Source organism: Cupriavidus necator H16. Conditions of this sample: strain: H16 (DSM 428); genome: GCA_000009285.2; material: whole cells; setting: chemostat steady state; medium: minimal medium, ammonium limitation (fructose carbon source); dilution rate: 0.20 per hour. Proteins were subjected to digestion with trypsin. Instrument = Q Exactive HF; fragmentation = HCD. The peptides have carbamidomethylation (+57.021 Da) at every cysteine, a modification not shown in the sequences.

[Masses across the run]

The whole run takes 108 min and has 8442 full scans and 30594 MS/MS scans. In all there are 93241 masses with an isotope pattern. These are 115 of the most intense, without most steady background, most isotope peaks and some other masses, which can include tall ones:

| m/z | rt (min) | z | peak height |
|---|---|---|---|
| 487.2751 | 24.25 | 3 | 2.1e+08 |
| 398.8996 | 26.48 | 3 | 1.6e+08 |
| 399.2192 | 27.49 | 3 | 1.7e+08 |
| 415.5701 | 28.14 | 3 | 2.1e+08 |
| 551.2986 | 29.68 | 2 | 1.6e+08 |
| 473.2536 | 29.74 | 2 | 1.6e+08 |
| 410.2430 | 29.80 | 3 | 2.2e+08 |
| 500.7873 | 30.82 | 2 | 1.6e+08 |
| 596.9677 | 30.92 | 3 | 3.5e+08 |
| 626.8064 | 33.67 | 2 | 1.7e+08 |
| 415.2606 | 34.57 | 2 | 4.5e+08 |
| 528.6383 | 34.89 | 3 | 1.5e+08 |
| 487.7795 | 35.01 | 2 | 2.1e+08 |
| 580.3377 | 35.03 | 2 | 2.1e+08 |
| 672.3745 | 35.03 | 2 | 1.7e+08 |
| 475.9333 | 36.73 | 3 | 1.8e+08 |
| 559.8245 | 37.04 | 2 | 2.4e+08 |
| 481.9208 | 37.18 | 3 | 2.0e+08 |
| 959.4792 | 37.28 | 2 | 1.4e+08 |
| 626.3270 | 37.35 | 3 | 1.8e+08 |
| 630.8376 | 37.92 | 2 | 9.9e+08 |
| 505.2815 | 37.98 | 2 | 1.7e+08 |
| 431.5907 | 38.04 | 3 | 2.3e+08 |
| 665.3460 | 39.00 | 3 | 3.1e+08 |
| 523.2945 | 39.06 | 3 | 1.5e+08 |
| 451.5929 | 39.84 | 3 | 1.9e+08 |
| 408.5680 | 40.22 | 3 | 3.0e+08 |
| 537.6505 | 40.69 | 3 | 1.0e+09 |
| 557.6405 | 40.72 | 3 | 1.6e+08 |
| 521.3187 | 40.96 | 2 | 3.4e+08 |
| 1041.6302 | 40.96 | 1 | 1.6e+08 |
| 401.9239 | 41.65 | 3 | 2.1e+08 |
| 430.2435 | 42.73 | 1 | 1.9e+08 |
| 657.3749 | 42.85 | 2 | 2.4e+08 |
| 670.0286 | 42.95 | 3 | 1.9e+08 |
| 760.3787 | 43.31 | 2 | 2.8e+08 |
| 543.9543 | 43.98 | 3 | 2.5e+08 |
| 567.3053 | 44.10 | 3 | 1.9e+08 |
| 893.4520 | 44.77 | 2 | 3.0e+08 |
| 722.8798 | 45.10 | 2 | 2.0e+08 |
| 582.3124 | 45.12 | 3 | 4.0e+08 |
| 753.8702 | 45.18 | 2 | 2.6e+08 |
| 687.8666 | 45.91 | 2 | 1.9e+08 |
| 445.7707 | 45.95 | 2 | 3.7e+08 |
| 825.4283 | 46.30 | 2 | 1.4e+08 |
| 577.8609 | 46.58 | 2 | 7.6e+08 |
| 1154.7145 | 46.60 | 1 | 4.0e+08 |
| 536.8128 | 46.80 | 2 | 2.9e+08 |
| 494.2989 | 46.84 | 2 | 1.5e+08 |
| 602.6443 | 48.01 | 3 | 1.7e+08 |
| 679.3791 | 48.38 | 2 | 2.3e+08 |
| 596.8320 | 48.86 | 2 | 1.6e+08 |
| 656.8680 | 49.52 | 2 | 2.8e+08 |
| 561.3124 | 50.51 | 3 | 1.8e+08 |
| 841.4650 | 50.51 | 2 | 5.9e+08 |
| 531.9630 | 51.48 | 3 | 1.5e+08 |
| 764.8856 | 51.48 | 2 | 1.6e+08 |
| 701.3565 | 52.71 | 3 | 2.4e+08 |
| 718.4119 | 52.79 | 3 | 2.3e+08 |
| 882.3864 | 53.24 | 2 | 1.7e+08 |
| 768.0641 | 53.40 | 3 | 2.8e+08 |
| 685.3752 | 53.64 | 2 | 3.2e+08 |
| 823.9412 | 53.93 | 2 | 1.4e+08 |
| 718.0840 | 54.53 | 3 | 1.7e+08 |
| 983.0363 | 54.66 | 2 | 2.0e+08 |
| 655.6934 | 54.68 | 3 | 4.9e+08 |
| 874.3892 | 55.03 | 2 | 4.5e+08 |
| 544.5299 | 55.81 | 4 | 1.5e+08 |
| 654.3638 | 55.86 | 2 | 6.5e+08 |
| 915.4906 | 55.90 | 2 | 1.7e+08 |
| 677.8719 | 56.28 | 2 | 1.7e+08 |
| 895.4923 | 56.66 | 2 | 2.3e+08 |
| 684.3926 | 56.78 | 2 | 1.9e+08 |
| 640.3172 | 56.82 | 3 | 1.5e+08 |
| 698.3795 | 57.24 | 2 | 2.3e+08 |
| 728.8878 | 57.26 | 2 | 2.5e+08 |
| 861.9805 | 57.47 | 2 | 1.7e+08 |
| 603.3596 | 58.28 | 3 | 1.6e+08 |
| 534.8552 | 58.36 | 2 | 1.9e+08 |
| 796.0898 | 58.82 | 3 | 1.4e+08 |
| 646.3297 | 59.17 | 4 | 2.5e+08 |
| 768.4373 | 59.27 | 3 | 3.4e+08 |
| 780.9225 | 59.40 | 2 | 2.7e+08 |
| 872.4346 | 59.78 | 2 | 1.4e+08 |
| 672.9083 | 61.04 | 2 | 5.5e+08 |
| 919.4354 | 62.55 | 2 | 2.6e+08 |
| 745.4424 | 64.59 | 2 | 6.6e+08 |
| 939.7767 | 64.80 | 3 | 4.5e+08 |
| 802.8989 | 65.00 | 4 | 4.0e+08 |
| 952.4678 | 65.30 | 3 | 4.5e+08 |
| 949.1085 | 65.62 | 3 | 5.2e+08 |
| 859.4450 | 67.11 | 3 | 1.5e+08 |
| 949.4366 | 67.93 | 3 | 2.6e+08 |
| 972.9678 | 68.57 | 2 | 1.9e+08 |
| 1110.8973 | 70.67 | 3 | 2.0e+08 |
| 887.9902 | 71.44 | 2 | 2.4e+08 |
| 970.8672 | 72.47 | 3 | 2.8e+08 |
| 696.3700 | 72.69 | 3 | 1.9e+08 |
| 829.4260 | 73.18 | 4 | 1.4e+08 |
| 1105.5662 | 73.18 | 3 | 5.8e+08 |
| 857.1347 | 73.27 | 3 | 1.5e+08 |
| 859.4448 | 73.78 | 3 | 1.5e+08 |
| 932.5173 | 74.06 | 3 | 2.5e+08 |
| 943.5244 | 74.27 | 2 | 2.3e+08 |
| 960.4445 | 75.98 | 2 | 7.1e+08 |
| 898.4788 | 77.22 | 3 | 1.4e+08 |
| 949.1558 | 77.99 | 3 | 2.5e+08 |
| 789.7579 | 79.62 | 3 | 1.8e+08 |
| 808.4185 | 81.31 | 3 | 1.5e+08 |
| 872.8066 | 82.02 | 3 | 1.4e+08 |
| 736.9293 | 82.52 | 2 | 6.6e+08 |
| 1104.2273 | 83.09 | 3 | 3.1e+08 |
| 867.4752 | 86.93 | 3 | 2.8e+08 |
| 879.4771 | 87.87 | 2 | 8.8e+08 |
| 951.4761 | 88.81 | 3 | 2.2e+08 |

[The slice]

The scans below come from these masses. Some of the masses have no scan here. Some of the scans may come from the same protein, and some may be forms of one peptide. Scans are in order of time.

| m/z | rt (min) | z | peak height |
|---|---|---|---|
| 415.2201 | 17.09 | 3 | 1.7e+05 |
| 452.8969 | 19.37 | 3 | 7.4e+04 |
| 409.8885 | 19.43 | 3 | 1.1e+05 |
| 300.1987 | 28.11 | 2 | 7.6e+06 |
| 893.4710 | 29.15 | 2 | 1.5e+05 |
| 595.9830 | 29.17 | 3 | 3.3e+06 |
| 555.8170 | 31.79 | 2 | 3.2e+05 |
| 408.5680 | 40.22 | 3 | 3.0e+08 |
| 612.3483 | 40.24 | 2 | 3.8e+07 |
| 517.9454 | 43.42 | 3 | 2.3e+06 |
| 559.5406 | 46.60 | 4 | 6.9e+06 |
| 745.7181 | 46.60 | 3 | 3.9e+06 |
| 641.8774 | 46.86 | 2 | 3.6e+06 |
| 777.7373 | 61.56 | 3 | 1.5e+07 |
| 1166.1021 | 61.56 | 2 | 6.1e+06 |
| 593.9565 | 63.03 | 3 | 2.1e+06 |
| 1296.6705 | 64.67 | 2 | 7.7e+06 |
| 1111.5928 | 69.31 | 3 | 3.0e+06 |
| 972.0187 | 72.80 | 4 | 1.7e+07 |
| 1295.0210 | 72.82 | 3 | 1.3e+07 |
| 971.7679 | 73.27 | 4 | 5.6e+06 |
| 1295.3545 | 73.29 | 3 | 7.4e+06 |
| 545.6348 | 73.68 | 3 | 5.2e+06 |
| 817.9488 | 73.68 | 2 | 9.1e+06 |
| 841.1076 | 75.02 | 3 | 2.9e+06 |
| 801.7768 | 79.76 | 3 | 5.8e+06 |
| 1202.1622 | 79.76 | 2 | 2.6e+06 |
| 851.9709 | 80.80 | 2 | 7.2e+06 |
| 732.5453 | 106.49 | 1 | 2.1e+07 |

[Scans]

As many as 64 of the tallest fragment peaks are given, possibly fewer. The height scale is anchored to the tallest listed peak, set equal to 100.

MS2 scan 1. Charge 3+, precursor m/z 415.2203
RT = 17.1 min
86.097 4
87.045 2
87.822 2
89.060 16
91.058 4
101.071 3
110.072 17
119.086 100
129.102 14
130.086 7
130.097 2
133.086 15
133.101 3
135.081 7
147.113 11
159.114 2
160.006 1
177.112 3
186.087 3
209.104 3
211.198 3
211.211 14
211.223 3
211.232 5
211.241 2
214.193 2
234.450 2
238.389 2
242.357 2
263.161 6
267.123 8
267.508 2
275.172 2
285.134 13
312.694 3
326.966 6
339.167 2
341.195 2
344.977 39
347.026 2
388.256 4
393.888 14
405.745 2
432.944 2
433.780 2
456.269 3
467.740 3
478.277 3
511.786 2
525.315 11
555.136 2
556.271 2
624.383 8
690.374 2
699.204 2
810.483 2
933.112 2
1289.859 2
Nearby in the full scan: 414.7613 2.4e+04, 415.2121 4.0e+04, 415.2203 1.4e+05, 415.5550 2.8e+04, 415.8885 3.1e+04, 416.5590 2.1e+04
Best hit: M[+15.9949]GQTSVVHAAVK
How sure: high, 99%
From: Sulfur oxidation protein (SoxY) (soxY, Q0K5U4)
Peak assignments: {"imm(Q)": 101.071, "imm(H)": 110.072, "y1-18": 129.102, "y1-17": 130.086, "y1": 147.113, "y3^2": 159.114, "y5^2": 263.161, "y6^2": 312.694, "y4": 388.256, "p-64^3": 393.888, "y8^2": 405.745, "y9^2": 456.269, "y10-17^2": 511.786, "y5": 525.315, "b6-64": 556.271, "y6": 624.383, "y8": 810.483}

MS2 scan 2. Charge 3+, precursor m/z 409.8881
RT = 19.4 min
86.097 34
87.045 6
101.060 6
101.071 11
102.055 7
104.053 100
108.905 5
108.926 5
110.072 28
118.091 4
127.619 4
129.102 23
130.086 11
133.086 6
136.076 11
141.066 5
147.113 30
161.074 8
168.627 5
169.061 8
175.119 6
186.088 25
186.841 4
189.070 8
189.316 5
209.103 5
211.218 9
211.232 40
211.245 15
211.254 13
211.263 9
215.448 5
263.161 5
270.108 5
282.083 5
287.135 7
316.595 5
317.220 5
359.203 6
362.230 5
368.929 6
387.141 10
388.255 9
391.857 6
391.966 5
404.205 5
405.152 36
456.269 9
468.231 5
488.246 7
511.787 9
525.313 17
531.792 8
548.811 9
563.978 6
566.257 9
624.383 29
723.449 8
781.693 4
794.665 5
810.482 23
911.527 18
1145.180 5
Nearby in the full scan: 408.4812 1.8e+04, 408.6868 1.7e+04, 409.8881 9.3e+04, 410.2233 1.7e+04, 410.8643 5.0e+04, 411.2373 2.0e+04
Relative to scan 1, this peptide measures about 16.00 Da lighter. Shared peaks include that scan's y1, y4, y5, y5^2, y6, y8 and y9^2.
Best hit: MGQTSVVHAAVK
How sure: high, 99%
From: Sulfur oxidation protein (SoxY) (soxY, Q0K5U4)
Peak assignments: {"imm(Q)": 101.071, "imm(M)": 104.053, "imm(H)": 110.072, "y1-18": 129.102, "y1-17": 130.086, "y1": 147.113, "a2": 161.074, "internal-GQ": 186.088, "b2": 189.070, "internal-HA": 209.103, "y5^2": 263.161, "internal-GQT": 287.135, "y3": 317.220, "y7^2": 362.230, "y4": 388.255, "y9^2": 456.269, "y10-17^2": 511.787, "y5": 525.313, "y11^2": 548.811, "y6": 624.383, "y7": 723.449, "y8": 810.482, "y9": 911.527}

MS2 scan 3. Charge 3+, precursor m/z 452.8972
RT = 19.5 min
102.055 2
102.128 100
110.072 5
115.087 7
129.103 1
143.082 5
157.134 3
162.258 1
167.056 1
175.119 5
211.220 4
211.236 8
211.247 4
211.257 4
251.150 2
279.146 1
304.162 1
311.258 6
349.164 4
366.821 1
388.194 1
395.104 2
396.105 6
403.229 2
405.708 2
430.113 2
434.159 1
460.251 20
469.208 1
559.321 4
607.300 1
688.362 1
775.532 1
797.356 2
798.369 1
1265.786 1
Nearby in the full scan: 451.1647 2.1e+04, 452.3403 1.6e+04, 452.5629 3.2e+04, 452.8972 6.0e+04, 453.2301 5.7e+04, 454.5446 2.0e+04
Best hit: not identified

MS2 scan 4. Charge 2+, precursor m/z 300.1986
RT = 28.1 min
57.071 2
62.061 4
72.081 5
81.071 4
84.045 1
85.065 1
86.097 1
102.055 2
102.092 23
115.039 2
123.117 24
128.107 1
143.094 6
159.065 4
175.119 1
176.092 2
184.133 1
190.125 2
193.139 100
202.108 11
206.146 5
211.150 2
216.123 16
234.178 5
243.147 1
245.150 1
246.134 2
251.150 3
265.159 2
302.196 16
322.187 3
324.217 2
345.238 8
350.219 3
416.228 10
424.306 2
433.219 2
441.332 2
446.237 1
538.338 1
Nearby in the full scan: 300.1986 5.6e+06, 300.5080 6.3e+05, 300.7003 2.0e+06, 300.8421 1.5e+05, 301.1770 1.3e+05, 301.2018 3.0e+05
Best hit: not identified

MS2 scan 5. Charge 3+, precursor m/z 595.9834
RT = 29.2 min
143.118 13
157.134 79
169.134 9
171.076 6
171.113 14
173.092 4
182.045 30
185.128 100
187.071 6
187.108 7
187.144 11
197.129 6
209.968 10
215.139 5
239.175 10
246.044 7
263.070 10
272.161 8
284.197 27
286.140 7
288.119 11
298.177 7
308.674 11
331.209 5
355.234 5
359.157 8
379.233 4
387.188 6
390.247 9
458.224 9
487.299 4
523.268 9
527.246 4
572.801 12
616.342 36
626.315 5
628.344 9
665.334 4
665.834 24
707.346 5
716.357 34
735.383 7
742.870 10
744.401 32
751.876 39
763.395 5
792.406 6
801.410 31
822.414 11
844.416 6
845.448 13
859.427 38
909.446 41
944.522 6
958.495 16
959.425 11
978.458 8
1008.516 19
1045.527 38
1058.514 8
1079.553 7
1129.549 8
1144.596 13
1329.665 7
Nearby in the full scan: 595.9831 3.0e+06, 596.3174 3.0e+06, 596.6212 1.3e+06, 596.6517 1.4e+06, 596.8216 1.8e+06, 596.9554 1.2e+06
Best hit: ALVATGEVSVDGAPESRK
How sure: high, 99%
From: RNA-binding S4 domain-containing protein (H16_A2785, Q0K807)
Peak assignments: {"internal-VA-28": 143.118, "a2": 157.134, "internal-VA": 171.113, "internal-AT": 173.092, "b2": 185.128, "internal-GE": 187.071, "internal-VS": 187.108, "internal-VAT": 272.161, "b3": 284.197, "internal-GEV": 286.140, "internal-TGE": 288.119, "y5^2": 308.674, "b4": 355.234, "internal-ATGE": 359.157, "internal-TGEV": 387.188, "y3": 390.247, "y10^2": 523.268, "y11^2": 572.801, "y5": 616.342, "y13^2": 665.834, "y14-18^2": 707.346, "y14^2": 716.357, "y15-18^2": 742.870, "y7": 744.401, "y15^2": 751.876, "y16-18^2": 792.406, "y16^2": 801.410, "y8": 859.427, "y9": 958.495, "y10": 1045.527, "y11": 1144.596}
Apparently also in the isolation window: IAVSSTM[+15.9949]GVGVR, 2+, precursor 596.82. Ions: y3 331.209, y5 487.299, y7 735.383, y8 822.414, y9 909.446, y10 1008.516, y11 1079.553

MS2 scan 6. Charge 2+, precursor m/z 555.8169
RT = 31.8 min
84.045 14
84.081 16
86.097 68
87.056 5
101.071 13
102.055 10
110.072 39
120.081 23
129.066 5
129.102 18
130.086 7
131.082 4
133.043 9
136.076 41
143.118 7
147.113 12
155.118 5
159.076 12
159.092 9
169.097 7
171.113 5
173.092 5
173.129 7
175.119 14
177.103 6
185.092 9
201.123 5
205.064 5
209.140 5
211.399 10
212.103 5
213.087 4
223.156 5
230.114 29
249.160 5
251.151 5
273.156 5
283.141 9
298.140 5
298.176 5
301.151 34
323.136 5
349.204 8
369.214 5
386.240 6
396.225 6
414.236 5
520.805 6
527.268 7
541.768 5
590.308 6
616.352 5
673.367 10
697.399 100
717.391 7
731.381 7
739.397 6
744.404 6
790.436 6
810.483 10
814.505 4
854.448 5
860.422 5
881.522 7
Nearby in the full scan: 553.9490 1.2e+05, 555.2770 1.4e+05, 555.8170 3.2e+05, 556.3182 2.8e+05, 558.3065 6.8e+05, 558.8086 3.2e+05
Best hit: SAAALPASGPLR
How sure: fairly high, 90%
From: Exodeoxyribonuclease III (xth, Q0KBW7)
Peak assignments: {"imm(L/I)": 86.097, "a2": 131.082, "b2": 159.076, "internal-PA": 169.097, "y1": 175.119, "b3-18": 212.103, "b3": 230.114, "a4": 273.156, "b4-18": 283.141, "b4": 301.151, "y7^2": 349.204, "internal-LPAS": 369.214, "a5": 386.240, "b5-18": 396.225, "b5": 414.236, "y7": 697.399, "y8": 810.483, "y9": 881.522}

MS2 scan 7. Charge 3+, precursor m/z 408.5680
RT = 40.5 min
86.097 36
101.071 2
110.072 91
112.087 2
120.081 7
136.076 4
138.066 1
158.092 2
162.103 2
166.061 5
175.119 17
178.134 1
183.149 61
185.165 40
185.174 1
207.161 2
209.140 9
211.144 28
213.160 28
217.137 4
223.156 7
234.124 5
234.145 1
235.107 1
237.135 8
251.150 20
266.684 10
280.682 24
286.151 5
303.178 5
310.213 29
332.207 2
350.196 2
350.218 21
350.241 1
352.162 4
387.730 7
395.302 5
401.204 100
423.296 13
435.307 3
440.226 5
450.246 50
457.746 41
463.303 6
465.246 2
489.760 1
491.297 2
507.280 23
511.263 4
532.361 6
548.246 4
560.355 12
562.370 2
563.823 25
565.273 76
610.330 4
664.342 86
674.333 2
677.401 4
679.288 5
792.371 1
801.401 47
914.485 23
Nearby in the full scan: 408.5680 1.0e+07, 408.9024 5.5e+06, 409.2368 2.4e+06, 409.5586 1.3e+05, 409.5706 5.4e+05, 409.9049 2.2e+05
Best hit: PLVLHVDFQR
How sure: fairly high, 90%
From: Large ribosomal subunit protein bL25 (rplY, Q0KEP9)
Peak assignments: {"imm(L/I)": 86.097, "imm(Q)": 101.071, "imm(H)": 110.072, "imm(R-17)": 112.087, "imm(F)": 120.081, "y1-17": 158.092, "y1": 175.119, "a2": 183.149, "internal-LV-28": 185.165, "internal-HV-28": 209.140, "b2": 211.144, "internal-LV": 213.160, "internal-LH-28": 223.156, "internal-HV": 237.135, "internal-LH": 251.150, "b5^2": 280.682, "y2-17": 286.151, "y2": 303.178, "b3": 310.213, "internal-VLH": 350.218, "internal-HVD": 352.162, "b7^2": 387.730, "a4": 395.302, "y6^2": 401.204, "b4": 423.296, "y3": 450.246, "y7^2": 457.746, "internal-LVLH": 463.303, "internal-LHVD": 465.246, "y8^2": 507.280, "a5": 532.361, "y4-17": 548.246, "b5": 560.355, "y9^2": 563.823, "y4": 565.273, "y5": 664.342, "y6": 801.401, "y7": 914.485}

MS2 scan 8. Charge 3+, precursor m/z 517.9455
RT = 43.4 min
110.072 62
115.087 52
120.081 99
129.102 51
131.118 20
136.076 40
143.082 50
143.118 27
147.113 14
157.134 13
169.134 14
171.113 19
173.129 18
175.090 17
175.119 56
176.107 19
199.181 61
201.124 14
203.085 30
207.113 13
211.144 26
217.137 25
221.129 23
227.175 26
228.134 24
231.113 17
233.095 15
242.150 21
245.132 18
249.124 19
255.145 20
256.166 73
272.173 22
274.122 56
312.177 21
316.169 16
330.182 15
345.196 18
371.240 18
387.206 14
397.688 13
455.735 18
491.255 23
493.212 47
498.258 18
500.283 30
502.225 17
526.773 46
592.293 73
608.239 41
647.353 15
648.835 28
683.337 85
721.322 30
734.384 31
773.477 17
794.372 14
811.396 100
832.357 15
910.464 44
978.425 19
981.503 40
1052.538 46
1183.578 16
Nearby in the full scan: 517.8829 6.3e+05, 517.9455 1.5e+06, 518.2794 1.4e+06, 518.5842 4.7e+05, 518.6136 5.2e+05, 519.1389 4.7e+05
Best hit: AALIMAAVQGQWHR
How sure: high, 99%
From: Nucleoid occlusion factor SlmA (slmA, Q0KF59)
Peak assignments: {"imm(H)": 110.072, "a2": 115.087, "b2": 143.082, "internal-AV-28": 143.118, "internal-AV": 171.113, "internal-MA-28": 175.090, "y1": 175.119, "internal-LI-28": 199.181, "internal-MA": 203.085, "internal-IM-28": 217.137, "internal-LI": 227.175, "internal-VQ": 228.134, "internal-AAV": 242.150, "internal-IM": 245.132, "b3": 256.166, "internal-MAA": 274.122, "y2": 312.177, "internal-IMA": 316.169, "internal-IMAA": 387.206, "y6-17^2": 397.688, "y7^2": 455.735, "y8^2": 491.255, "y3": 498.258, "y9^2": 526.773, "y10^2": 592.293, "y11^2": 648.835, "y5": 683.337, "y6-17": 794.372, "y6": 811.396, "y7": 910.464, "y8": 981.503, "y9": 1052.538, "y10": 1183.578}

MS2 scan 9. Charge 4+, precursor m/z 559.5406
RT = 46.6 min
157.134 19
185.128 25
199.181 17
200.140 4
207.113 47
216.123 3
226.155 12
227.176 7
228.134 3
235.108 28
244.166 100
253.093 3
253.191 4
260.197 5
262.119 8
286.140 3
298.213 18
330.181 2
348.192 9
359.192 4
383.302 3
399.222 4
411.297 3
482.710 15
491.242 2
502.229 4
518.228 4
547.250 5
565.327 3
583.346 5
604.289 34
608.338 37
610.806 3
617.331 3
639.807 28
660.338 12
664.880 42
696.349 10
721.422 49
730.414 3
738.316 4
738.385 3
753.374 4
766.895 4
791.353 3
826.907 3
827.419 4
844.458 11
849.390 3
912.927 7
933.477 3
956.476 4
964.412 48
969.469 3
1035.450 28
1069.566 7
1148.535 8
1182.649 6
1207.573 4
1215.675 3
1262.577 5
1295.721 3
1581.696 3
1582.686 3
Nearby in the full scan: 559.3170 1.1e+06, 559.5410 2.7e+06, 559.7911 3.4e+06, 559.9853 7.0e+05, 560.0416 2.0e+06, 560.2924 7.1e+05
Best hit: LALLGDFNIAPEDRDVHDPK
How sure: high, 99%
From: Exodeoxyribonuclease III (xth, Q0KBW7)
Peak assignments: {"a2": 157.134, "b2": 185.128, "y2-18": 226.155, "y2": 244.166, "internal-LGD": 286.140, "b3": 298.213, "y3": 359.192, "a4": 383.302, "internal-LLGD": 399.222, "b4": 411.297, "y8^2": 491.242, "y9-17^2": 547.250, "b6": 583.346, "y10^2": 604.289, "y11^2": 639.807, "y12^2": 696.349, "b7": 730.414, "y13^2": 753.374, "y14^2": 826.907, "b8": 844.458, "y16^2": 912.927, "y17^2": 969.469, "y10": 1207.573}

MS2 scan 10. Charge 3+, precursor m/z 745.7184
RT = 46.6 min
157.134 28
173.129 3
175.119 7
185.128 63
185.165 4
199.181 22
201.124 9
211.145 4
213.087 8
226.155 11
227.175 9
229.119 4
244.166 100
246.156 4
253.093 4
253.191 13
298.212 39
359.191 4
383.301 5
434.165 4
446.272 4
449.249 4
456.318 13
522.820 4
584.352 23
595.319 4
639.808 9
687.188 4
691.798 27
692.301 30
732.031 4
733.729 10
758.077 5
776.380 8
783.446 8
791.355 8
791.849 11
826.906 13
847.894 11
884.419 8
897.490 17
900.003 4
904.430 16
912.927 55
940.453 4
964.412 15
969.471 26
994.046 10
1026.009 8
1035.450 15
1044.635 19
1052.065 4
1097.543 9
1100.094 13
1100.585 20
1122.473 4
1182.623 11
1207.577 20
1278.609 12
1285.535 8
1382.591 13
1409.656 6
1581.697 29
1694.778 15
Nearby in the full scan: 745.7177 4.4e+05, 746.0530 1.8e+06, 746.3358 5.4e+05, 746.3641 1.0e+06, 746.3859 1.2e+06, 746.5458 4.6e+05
Same neutral mass as scan 9, at another charge and at about the same time. The peaks in common include that scan's b3, y2, y3, y10, y11^2, y14^2, y16^2 and y17^2.
Best hit: LALLGDFNIAPEDRDVHDPK
How sure: high, 99%
From: Exodeoxyribonuclease III (xth, Q0KBW7)
Peak assignments: {"a2": 157.134, "b2": 185.128, "internal-LL-28": 199.181, "internal-DP": 213.087, "y2-18": 226.155, "internal-LL": 227.175, "y2": 244.166, "internal-HD": 253.093, "b3": 298.212, "y3": 359.191, "internal-GDFN": 434.165, "y5": 595.319, "y11^2": 639.808, "y14^2": 826.906, "y15^2": 884.419, "y16^2": 912.927, "y17^2": 969.471, "y18^2": 1026.009, "y10": 1207.577, "y11": 1278.609}

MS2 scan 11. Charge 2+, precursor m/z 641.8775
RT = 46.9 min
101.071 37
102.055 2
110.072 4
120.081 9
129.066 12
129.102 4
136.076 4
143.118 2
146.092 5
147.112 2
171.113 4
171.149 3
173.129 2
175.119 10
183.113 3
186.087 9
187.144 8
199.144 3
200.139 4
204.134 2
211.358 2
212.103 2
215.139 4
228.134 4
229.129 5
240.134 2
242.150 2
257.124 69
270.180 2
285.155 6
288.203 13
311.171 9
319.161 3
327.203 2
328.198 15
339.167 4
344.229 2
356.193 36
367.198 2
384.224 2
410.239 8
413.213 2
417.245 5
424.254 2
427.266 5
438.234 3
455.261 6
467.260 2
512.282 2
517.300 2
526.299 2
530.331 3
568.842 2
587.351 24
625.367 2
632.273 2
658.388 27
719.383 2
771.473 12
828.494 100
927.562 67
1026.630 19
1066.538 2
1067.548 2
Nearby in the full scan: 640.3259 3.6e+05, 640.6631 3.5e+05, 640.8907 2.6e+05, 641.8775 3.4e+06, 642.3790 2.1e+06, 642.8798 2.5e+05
Best hit: AGQVVGLAGIEIR
How sure: high, 99%
From: RNA-binding S4 domain-containing protein (H16_A2785, Q0K807)
Peak assignments: {"a2": 101.071, "imm(E)": 102.055, "b2": 129.066, "internal-GL-28": 143.118, "internal-GL": 171.113, "internal-VV-28": 171.149, "y1": 175.119, "internal-GQ": 186.087, "internal-VV": 199.144, "internal-QV-28": 200.139, "internal-QV": 228.134, "a3": 229.129, "internal-GLA": 242.150, "b3": 257.124, "internal-VGL": 270.180, "internal-GQV": 285.155, "y2": 288.203, "internal-QVV": 327.203, "a4": 328.198, "b4-17": 339.167, "b4": 356.193, "internal-GQVV": 384.224, "y3": 417.245, "a5": 427.266, "b5-17": 438.234, "b5": 455.261, "b6": 512.282, "y4": 530.331, "y11-18^2": 568.842, "y5": 587.351, "b7": 625.367, "y6": 658.388, "y7": 771.473, "y8": 828.494, "y9": 927.562, "y10": 1026.630}

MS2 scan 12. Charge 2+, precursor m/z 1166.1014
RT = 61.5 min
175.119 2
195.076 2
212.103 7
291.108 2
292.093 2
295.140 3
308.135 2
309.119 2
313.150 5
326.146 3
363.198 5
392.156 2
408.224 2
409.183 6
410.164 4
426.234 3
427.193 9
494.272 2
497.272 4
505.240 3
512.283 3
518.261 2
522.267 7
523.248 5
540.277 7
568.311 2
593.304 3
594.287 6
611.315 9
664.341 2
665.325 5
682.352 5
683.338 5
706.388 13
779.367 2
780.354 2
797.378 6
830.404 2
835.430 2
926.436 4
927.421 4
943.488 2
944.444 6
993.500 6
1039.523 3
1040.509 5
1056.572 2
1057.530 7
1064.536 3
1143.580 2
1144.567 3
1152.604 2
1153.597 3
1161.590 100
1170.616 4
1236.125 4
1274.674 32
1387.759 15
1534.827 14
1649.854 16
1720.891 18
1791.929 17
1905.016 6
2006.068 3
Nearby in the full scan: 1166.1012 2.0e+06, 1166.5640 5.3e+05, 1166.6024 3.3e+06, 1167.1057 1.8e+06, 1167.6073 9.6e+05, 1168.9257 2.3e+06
Best hit: NPNTLAADFIIPAGTEPFVSTR
How sure: high, 99%
From: Sulfur oxidation protein (SoxY) (soxY, Q0K5U4)
Peak assignments: {"y1": 175.119, "b2-17": 195.076, "b2": 212.103, "internal-PNT-18": 295.140, "b3-18": 308.135, "b3-17": 309.119, "internal-PNT": 313.150, "b3": 326.146, "y3": 363.198, "b4-18": 409.183, "b4-17": 410.164, "internal-PNTL": 426.234, "b4": 427.193, "internal-PNTLA": 497.272, "a5": 512.283, "b5-18": 522.267, "b5-17": 523.248, "b5": 540.277, "internal-PNTLAA": 568.311, "b6-18": 593.304, "b6-17": 594.287, "b6": 611.315, "b7-18": 664.341, "b7-17": 665.325, "b7": 682.352, "y6": 706.388, "b8-18": 779.367, "b8-17": 780.354, "b8": 797.378, "y7": 835.430, "b9-18": 926.436, "b9-17": 927.421, "b9": 944.444, "y9": 993.500, "b10-18": 1039.523, "b10-17": 1040.509, "b10": 1057.530, "y10": 1064.536, "y11-18": 1143.580, "y11-17": 1144.567, "b11-18": 1152.604, "b11-17": 1153.597, "y11": 1161.590, "b11": 1170.616, "y12": 1274.674, "y13": 1387.759, "y14": 1534.827, "y15": 1649.854, "y16": 1720.891, "y17": 1791.929, "y18": 1905.016, "y19": 2006.068}

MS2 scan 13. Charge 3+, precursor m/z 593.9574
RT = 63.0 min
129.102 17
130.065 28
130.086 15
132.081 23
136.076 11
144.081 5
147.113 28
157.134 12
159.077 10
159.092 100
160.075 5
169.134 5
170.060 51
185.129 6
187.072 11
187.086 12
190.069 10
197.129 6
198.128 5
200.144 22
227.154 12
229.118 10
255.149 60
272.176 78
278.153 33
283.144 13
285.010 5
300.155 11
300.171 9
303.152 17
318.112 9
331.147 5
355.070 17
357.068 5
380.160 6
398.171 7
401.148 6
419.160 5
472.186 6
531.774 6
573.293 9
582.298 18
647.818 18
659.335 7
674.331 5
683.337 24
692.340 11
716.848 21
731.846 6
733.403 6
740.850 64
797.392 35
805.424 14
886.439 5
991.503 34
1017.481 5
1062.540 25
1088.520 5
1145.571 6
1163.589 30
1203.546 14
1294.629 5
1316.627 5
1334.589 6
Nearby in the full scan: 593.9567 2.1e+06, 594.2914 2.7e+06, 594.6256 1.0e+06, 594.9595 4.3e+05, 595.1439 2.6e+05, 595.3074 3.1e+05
Best hit: WLDAMTAWLREEMK
How sure: high, 99%
From: Exodeoxyribonuclease III (xth, Q0KBW7)
Peak assignments: {"y1-18": 129.102, "y1-17": 130.086, "y1": 147.113, "internal-DA-28": 159.077, "imm(W)": 159.092, "internal-DA": 187.072, "internal-LD": 229.118, "a2": 272.176, "y2": 278.153, "internal-LDA": 300.155, "b2": 300.171, "internal-DAM": 318.112, "internal-DAMT": 419.160, "y8^2": 531.774, "y9-18^2": 573.293, "y9^2": 582.298, "y10^2": 647.818, "y5-18": 674.331, "y11^2": 683.337, "y5": 692.340, "y12-18^2": 731.846, "y12^2": 740.850, "y13^2": 797.392, "y6": 805.424, "y7": 991.503, "y8": 1062.540, "b9": 1088.520, "y9-18": 1145.571, "y9": 1163.589, "y10": 1294.629}

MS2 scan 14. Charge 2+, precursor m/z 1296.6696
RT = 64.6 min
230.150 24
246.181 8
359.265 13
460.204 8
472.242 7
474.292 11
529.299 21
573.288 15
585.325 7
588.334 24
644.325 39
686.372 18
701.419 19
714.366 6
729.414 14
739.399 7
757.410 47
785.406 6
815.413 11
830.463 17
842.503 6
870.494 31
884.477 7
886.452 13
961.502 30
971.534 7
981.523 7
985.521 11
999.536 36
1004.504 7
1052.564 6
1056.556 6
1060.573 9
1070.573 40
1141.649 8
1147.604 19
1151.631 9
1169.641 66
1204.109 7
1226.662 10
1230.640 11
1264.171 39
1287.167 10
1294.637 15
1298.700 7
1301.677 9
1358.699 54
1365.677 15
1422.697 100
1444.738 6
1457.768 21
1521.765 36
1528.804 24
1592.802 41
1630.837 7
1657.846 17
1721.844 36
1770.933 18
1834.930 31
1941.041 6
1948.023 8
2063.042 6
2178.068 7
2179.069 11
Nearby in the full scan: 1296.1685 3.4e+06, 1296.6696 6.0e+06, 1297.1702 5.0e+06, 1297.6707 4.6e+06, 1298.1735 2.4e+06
Best hit: NPGMTRVLTGEALVGEHERLQER
How sure: low, 60%
Alternative assignments: anything else (low, 40%)
From: Nucleoid occlusion factor SlmA (slmA, Q0KF59), if the peptide is right
Peak assignments: {"y5": 701.419, "y6": 830.463, "y22-18^2": 1230.640}

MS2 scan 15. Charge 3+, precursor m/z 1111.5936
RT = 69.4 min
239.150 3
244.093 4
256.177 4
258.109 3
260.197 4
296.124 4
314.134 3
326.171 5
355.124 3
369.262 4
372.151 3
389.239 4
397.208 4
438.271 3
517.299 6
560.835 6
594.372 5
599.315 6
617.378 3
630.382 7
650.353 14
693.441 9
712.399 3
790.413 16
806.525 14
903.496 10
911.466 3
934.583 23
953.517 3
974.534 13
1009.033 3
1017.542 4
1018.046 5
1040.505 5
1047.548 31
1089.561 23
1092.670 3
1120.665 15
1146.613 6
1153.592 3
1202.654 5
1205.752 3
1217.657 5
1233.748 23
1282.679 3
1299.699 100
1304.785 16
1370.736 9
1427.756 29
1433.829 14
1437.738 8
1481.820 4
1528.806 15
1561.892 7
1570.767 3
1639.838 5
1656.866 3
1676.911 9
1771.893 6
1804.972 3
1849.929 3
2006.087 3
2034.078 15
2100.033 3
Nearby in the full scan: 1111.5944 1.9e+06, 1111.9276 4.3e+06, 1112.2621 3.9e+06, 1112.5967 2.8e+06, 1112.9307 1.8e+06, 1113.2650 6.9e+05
Best hit: VRLPQVLQWLAEQDQTGAPIDALCLQELK
How sure: high, 99%
From: Exodeoxyribonuclease III (xth, Q0KBW7)
Peak assignments: {"b2-17": 239.150, "internal-QD": 244.093, "b2": 256.177, "internal-EQ": 258.109, "y2": 260.197, "internal-PID": 326.171, "b3": 369.262, "internal-QDQ": 372.151, "y3": 389.239, "internal-APID": 397.208, "internal-LPQV": 438.271, "y4": 517.299, "b9^2": 560.835, "b5": 594.372, "b10^2": 617.378, "y5": 630.382, "y11^2": 650.353, "b6": 693.441, "y6": 790.413, "b7": 806.525, "y7": 903.496, "b8": 934.583, "b16^2": 953.517, "y8": 974.534, "b18-17^2": 1009.033, "b18^2": 1017.542, "b18^2 13C": 1018.046, "y9": 1089.561, "a9": 1092.670, "b9": 1120.665, "y10": 1202.654, "a10": 1205.752, "b10": 1233.748, "y11-17": 1282.679, "y11": 1299.699, "b11": 1304.785, "y12": 1370.736, "y13": 1427.756, "b12": 1433.829, "y14": 1528.806, "b13": 1561.892, "y15-17": 1639.838, "y15": 1656.866, "b14": 1676.911, "y16": 1771.893, "b15": 1804.972, "a18": 2006.087, "b18": 2034.078, "y19": 2100.033}

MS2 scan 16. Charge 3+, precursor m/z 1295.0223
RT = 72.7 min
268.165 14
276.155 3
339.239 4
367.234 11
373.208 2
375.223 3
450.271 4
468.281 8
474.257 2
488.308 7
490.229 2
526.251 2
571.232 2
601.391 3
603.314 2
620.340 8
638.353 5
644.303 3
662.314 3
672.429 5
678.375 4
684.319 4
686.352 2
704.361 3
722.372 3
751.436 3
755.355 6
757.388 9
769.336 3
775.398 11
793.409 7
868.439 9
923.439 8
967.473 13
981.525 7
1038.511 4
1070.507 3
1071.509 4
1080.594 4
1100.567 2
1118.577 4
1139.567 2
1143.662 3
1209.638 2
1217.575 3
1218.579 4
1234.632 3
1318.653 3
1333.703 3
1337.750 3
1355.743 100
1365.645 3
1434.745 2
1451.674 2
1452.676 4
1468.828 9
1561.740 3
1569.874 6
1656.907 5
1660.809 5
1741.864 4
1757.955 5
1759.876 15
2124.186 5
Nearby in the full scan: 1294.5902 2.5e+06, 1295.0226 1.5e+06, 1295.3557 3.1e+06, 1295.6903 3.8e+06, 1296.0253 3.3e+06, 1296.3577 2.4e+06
Best hit: STAITFTAPDIAEN[+0.9840]GAVVPVAVTSTIPDTEQIAILVEK
How sure: fairly high, 95%
From: Sulfur oxidation protein (SoxY) (soxY, Q0K5U4)
Peak assignments: {"internal-PVA": 268.165, "y2": 276.155, "internal-AVVP": 367.234, "b4": 373.208, "y3": 375.223, "internal-PVAVT": 468.281, "b5": 474.257, "y4": 488.308, "internal-PDIAE": 526.251, "internal-PDTEQ": 571.232, "y5": 601.391, "b6-18": 603.314, "y6": 672.429, "y12^2": 678.375, "internal-PDTEQI": 684.319, "b7-18": 704.361, "b7": 722.372, "b8-18": 775.398, "b8": 793.409, "b11-18": 1100.567, "b11": 1118.577, "y10": 1143.662, "b13": 1318.653, "y12": 1355.743, "y13": 1468.828, "b16": 1561.740, "y14": 1569.874, "y15": 1656.907, "b17": 1660.809, "b18-18": 1741.864, "y16": 1757.955, "b18": 1759.876, "y20": 2124.186}

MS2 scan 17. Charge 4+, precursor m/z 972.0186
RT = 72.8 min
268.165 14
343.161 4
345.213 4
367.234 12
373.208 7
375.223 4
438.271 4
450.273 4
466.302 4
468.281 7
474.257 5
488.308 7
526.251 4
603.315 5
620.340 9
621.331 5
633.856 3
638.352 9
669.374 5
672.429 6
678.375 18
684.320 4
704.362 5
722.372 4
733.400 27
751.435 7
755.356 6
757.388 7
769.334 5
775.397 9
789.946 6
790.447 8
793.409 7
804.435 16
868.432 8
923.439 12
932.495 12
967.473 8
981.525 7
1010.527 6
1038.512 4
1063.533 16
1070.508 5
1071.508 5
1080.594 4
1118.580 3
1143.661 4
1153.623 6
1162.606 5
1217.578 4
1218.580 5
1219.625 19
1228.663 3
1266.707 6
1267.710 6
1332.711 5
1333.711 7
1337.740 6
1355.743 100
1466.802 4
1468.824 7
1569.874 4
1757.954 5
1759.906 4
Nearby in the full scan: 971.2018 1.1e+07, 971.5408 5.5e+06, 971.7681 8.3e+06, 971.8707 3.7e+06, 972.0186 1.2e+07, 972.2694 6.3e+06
Best hit: STAITFTAPDIAEN[+0.9840]GAVVPVAVTSTIPDTEQIAILVEK as its M+2 isotope
How sure: fairly high, 90%
From: Sulfur oxidation protein (SoxY) (soxY, Q0K5U4)
Peak assignments: {"internal-PVA": 268.165, "internal-N[+0.9840]GAV": 343.161, "a4": 345.213, "internal-AVVP": 367.234, "b4": 373.208, "y3": 375.223, "internal-PVAVT": 468.281, "b5": 474.257, "y4": 488.308, "internal-PDIAE": 526.251, "b6-18": 603.315, "y12-18^2": 669.374, "y6": 672.429, "y12^2": 678.375, "internal-PDTEQI": 684.320, "b7-18": 704.362, "b7": 722.372, "b8-18": 775.397, "b8": 793.409, "b11": 1118.580, "y10": 1143.661, "y12-18": 1337.740, "y12": 1355.743, "y13": 1468.824, "y14": 1569.874, "y16": 1757.954}

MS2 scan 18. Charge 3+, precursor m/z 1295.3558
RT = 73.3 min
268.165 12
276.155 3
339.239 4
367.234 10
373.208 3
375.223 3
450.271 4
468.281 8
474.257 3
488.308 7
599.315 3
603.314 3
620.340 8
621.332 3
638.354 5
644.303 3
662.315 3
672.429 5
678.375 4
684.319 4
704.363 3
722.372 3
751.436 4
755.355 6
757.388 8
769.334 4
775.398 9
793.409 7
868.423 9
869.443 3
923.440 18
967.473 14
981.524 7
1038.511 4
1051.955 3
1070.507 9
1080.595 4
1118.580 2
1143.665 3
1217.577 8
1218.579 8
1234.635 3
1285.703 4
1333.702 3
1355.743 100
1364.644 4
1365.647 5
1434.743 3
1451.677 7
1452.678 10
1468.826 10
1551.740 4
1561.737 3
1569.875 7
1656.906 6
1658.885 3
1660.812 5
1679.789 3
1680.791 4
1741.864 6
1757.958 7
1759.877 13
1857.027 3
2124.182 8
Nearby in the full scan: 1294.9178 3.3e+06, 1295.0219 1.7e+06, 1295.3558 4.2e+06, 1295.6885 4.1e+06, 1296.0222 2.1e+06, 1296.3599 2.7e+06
Best hit: STAITFTAPDIAEN[+0.9840]GAVVPVAVTSTIPDTEQIAILVEK as its M+1 isotope
How sure: fairly high, 90%
From: Sulfur oxidation protein (SoxY) (soxY, Q0K5U4)
Peak assignments: {"internal-PVA": 268.165, "y2": 276.155, "internal-AVVP": 367.234, "b4": 373.208, "y3": 375.223, "internal-PVAVT": 468.281, "b5": 474.257, "y4": 488.308, "b6-18": 603.314, "y6": 672.429, "y12^2": 678.375, "internal-PDTEQI": 684.319, "b7-18": 704.363, "b7": 722.372, "b8-18": 775.398, "b8": 793.409, "b11": 1118.580, "y10": 1143.665, "y12": 1355.743, "y13": 1468.826, "b16": 1561.737, "y14": 1569.875, "y15": 1656.906, "b17": 1660.812, "b18-18": 1741.864, "y16": 1757.958, "b18": 1759.877, "y17": 1857.027, "y20": 2124.182}

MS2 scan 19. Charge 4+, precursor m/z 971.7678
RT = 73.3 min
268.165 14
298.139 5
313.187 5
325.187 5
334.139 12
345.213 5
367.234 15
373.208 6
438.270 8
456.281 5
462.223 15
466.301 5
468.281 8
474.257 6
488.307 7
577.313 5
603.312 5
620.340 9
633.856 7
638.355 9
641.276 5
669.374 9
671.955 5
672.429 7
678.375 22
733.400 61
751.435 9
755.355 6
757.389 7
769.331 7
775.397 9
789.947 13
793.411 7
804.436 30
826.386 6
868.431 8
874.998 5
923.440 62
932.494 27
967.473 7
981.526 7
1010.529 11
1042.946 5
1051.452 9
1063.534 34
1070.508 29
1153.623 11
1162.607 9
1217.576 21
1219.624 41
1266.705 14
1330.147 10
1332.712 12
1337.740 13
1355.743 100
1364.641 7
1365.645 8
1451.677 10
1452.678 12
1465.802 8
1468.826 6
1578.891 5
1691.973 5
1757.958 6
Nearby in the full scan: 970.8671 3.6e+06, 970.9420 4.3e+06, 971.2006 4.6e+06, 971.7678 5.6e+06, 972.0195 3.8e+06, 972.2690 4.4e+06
Best hit: STAITFTAPDIAEN[+0.9840]GAVVPVAVTSTIPDTEQIAILVEK as its M+1 isotope
How sure: low, 60%
Alternative assignments: anything else (low, 40%)
From: Sulfur oxidation protein (SoxY) (soxY, Q0K5U4), if the peptide is right
Peak assignments: {"internal-PVA": 268.165, "internal-QIA": 313.187, "a4": 345.213, "internal-AVVP": 367.234, "b4": 373.208, "internal-PVAVT": 468.281, "b5": 474.257, "y4": 488.307, "b6-18": 603.312, "internal-PDIAEN[+0.9840]": 641.276, "y12-18^2": 669.374, "y6": 672.429, "y12^2": 678.375, "b8-18": 775.397, "b8": 793.411, "y12-18": 1337.740, "y12": 1355.743, "y13": 1468.826, "y16": 1757.958}

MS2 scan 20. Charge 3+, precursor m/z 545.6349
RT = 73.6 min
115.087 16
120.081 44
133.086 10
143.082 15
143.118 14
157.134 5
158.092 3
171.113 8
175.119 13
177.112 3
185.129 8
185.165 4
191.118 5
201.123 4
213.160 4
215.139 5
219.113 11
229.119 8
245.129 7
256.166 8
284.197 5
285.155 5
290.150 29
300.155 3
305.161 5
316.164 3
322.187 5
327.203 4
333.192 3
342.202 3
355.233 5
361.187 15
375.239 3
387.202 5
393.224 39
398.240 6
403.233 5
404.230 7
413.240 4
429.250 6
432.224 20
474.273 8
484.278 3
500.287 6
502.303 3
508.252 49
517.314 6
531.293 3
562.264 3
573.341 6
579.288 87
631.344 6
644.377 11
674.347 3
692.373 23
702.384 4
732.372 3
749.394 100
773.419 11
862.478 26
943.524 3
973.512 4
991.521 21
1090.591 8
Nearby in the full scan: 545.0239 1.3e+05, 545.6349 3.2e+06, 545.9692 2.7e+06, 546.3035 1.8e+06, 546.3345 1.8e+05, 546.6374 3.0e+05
Best hit: AAFAALVELGLADAFR
How sure: high, 99%
From: Exodeoxyribonuclease III (xth, Q0KBW7)
Peak assignments: {"a2": 115.087, "imm(F)": 120.081, "b2": 143.082, "internal-LG-28": 143.118, "internal-AL-28": 157.134, "y1-17": 158.092, "internal-LG": 171.113, "y1": 175.119, "internal-AL": 185.129, "internal-LV-28": 185.165, "internal-AF-28": 191.118, "internal-VE-28": 201.123, "internal-LV": 213.160, "internal-AF": 219.113, "internal-VE": 229.119, "internal-AAL": 256.166, "internal-ALV": 284.197, "b3": 290.150, "internal-ELG": 300.155, "y2-17": 305.161, "y2": 322.187, "a4": 333.192, "internal-LVE": 342.202, "internal-AALV": 355.233, "b4": 361.187, "y3": 393.224, "internal-FAAL": 403.233, "a5": 404.230, "internal-ALVE": 413.240, "b5": 432.224, "y4": 508.252, "y5-17": 562.264, "y5": 579.288, "b7": 644.377, "y6": 692.373, "y7-17": 732.372, "y7": 749.394, "b8": 773.419, "y8": 862.478, "b10": 943.524, "y9-18": 973.512, "y9": 991.521, "y10": 1090.591}

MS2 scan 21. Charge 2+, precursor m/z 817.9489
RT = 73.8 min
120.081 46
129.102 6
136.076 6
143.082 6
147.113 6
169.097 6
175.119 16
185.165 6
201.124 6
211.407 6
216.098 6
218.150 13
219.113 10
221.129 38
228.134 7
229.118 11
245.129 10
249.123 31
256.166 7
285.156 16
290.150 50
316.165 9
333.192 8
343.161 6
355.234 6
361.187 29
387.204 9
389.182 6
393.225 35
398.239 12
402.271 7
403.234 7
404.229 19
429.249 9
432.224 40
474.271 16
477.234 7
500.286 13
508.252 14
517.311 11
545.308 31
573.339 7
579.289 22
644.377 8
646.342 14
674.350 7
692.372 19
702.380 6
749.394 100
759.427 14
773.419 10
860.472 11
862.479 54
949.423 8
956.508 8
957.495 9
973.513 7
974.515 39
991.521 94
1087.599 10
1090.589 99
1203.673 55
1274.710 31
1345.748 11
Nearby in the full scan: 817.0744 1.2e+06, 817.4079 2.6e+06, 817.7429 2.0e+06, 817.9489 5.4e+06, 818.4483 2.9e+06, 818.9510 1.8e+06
The same neutral mass as scan 20, in a different charge state and at about the same time. Recurring here: scan 20's y3, y4, y5, y6, y7, y8, y9 and y10.
Best hit: AAFAALVELGLADAFR
How sure: high, 99%
From: Exodeoxyribonuclease III (xth, Q0KBW7)
Peak assignments: {"imm(F)": 120.081, "b2": 143.082, "y1": 175.119, "internal-VE-28": 201.124, "internal-AF": 219.113, "internal-VE": 229.118, "internal-AAL": 256.166, "b3": 290.150, "a4": 333.192, "internal-AALV": 355.234, "b4": 361.187, "y3": 393.225, "internal-FAAL": 403.234, "a5": 404.229, "b5": 432.224, "y4": 508.252, "a6": 517.311, "b6": 545.308, "y5": 579.289, "b7": 644.377, "y6": 692.372, "y7": 749.394, "b8": 773.419, "y8": 862.479, "y9-18": 973.513, "y9": 991.521, "y10": 1090.589, "y11": 1203.673, "y12": 1274.710, "y13": 1345.748}

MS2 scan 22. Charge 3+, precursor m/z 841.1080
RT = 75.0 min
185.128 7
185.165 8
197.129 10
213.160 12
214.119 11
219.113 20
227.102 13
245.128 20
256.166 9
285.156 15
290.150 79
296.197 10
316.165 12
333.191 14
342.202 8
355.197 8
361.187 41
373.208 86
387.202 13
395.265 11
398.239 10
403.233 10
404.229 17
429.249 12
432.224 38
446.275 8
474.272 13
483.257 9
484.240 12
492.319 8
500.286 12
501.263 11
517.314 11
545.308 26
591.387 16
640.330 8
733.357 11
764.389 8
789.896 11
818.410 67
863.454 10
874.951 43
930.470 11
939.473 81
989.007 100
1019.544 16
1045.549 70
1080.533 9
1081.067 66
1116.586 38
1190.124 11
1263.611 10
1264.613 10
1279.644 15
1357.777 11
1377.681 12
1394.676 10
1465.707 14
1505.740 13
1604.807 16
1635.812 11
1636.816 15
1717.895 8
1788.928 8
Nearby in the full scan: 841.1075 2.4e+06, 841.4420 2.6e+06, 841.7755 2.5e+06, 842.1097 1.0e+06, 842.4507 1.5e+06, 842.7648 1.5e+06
Relative to scan 21, the neutral mass is about 886.42 Da heavier. Shared peaks include scan 21's b3, b4, b5 and b6. Moved by the same mass: that scan's y3 to 1279.644 (y10 here), y4 to 1394.676 (y11 here), y5 to 1465.707 (y12 here), y7 to 1635.812 (y14 here).
Best hit: AAFAALVELGLADAFRQFEQPEK
How sure: high, 99%
From: Exodeoxyribonuclease III (xth, Q0KBW7)
Peak assignments: {"internal-AL": 185.128, "internal-LV-28": 185.165, "internal-LV": 213.160, "internal-AF": 219.113, "internal-PE": 227.102, "internal-AAL": 256.166, "b3": 290.150, "a4": 333.191, "internal-LVE": 342.202, "y3-18": 355.197, "b4": 361.187, "y3": 373.208, "internal-FAAL": 403.233, "a5": 404.229, "b5": 432.224, "y4-18": 483.257, "y4-17": 484.240, "y4": 501.263, "a6": 517.314, "b6": 545.308, "y10^2": 640.330, "y12^2": 733.357, "y13^2": 789.896, "y14^2": 818.410, "y15^2": 874.951, "y16-18^2": 930.470, "y16^2": 939.473, "y17^2": 989.007, "y18^2": 1045.549, "y19^2": 1081.067, "y20^2": 1116.586, "y21^2": 1190.124, "y10": 1279.644, "y11": 1394.676, "y12": 1465.707, "y14": 1635.812, "y14 13C": 1636.816}

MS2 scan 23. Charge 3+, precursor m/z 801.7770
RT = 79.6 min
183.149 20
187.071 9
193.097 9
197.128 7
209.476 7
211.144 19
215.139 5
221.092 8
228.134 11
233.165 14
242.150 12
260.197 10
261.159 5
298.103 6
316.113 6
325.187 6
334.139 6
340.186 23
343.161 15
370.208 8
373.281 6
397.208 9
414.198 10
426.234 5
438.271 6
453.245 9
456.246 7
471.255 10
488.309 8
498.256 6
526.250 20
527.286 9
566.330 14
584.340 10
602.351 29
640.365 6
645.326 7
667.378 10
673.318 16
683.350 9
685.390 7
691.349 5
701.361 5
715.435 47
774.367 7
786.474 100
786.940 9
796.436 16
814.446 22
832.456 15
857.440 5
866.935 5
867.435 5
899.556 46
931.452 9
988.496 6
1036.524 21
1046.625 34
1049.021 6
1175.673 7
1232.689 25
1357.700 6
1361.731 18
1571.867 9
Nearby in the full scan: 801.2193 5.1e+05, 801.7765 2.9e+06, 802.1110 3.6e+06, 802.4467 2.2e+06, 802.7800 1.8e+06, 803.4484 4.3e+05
Best hit: AAVQTITFPLEGEFIALNDLLK
How sure: high, 99%
From: RNA-binding S4 domain-containing protein (H16_A2785, Q0K807)
Peak assignments: {"internal-PL-28": 183.149, "internal-EG": 187.071, "internal-TI-18": 197.128, "internal-PL": 211.144, "internal-TI": 215.139, "internal-VQ": 228.134, "internal-FI-28": 233.165, "b3": 242.150, "y2": 260.197, "internal-FI": 261.159, "internal-EGE-18": 298.103, "internal-EGE": 316.113, "internal-GEF": 334.139, "internal-PLE": 340.186, "internal-LND": 343.161, "b4": 370.208, "y3": 373.281, "internal-PLEG": 397.208, "internal-ALND": 414.198, "b5-18": 453.245, "internal-LNDL": 456.246, "b5": 471.255, "y4": 488.309, "internal-PLEGE": 526.250, "b6-18": 566.330, "b6": 584.340, "y5": 602.351, "b7-18": 667.378, "internal-PLEGEF": 673.318, "b7": 685.390, "y6": 715.435, "y7": 786.474, "b8-18": 814.446, "b8": 832.456, "y8": 899.556, "y9": 1046.625, "y10": 1175.673, "y11": 1232.689, "b13": 1357.700, "y12": 1361.731, "y14": 1571.867}

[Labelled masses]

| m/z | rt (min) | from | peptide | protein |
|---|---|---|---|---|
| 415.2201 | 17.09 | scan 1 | M[+15.9949]GQTSVVHAAVK | soxY |
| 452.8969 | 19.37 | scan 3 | not assigned | - |
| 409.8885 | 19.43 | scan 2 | MGQTSVVHAAVK | soxY |
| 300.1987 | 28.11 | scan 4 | not assigned | - |
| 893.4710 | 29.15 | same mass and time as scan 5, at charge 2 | ALVATGEVSVDGAPESRK | RNA-binding S4 domain-containing protein (Q0K807) |
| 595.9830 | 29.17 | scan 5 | ALVATGEVSVDGAPESRK | RNA-binding S4 domain-containing protein (Q0K807) |
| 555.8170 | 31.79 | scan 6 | SAAALPASGPLR | xth |
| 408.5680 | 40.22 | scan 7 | PLVLHVDFQR | rplY |
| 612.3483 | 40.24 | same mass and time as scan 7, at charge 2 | PLVLHVDFQR | rplY |
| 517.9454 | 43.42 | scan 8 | AALIMAAVQGQWHR | slmA |
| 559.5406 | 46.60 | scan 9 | LALLGDFNIAPEDRDVHDPK | xth |
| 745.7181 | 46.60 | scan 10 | LALLGDFNIAPEDRDVHDPK | xth |
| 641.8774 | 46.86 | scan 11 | AGQVVGLAGIEIR | RNA-binding S4 domain-containing protein (Q0K807) |
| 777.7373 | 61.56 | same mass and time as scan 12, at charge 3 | NPNTLAADFIIPAGTEPFVSTR | soxY |
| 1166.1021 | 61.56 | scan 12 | NPNTLAADFIIPAGTEPFVSTR | soxY |
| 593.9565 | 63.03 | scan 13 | WLDAMTAWLREEMK | xth |
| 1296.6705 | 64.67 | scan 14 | NPGMTRVLTGEALVGEHERLQER (uncertain) | slmA, if the peptide is right |
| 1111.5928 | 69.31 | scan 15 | VRLPQVLQWLAEQDQTGAPIDALCLQELK | xth |
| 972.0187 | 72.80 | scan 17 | STAITFTAPDIAEN[+0.9840]GAVVPVAVTSTIPDTEQIAILVEK as its M+2 isotope | soxY |
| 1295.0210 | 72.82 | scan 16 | STAITFTAPDIAEN[+0.9840]GAVVPVAVTSTIPDTEQIAILVEK | soxY |
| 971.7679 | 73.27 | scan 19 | STAITFTAPDIAEN[+0.9840]GAVVPVAVTSTIPDTEQIAILVEK as its M+1 isotope (uncertain) | soxY, if the peptide is right |
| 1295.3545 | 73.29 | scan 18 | STAITFTAPDIAEN[+0.9840]GAVVPVAVTSTIPDTEQIAILVEK as its M+1 isotope | soxY |
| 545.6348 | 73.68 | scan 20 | AAFAALVELGLADAFR | xth |
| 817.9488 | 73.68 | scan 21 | AAFAALVELGLADAFR | xth |
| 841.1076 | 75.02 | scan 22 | AAFAALVELGLADAFRQFEQPEK | xth |
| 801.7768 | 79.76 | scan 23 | AAVQTITFPLEGEFIALNDLLK | RNA-binding S4 domain-containing protein (Q0K807) |
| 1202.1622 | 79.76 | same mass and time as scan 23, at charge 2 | AAVQTITFPLEGEFIALNDLLK | RNA-binding S4 domain-containing protein (Q0K807) |
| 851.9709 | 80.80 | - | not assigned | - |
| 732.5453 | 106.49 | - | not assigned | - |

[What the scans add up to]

- Scans 1, 2, 12, 16, 17 and 18: 3 peptides of Sulfur oxidation protein (SoxY) (soxY, Q0K5U4). These scans cover residues 57-116 and 119-130 of its 151 residues. Scan 19 may belong here too.
- Scans 5, 11 and 23: 3 peptides of RNA-binding S4 domain-containing protein (H16_A2785, Q0K807). These scans cover residues 7-28, 41-58 and 64-76 of its 80 residues.
- Scans 6, 9, 10, 13, 15, 20, 21 and 22: 6 peptides of Exodeoxyribonuclease III (xth, Q0KBW7). These scans cover residues 2-13, 24-52, 142-155, 160-179 and 193-215 of its 276 residues.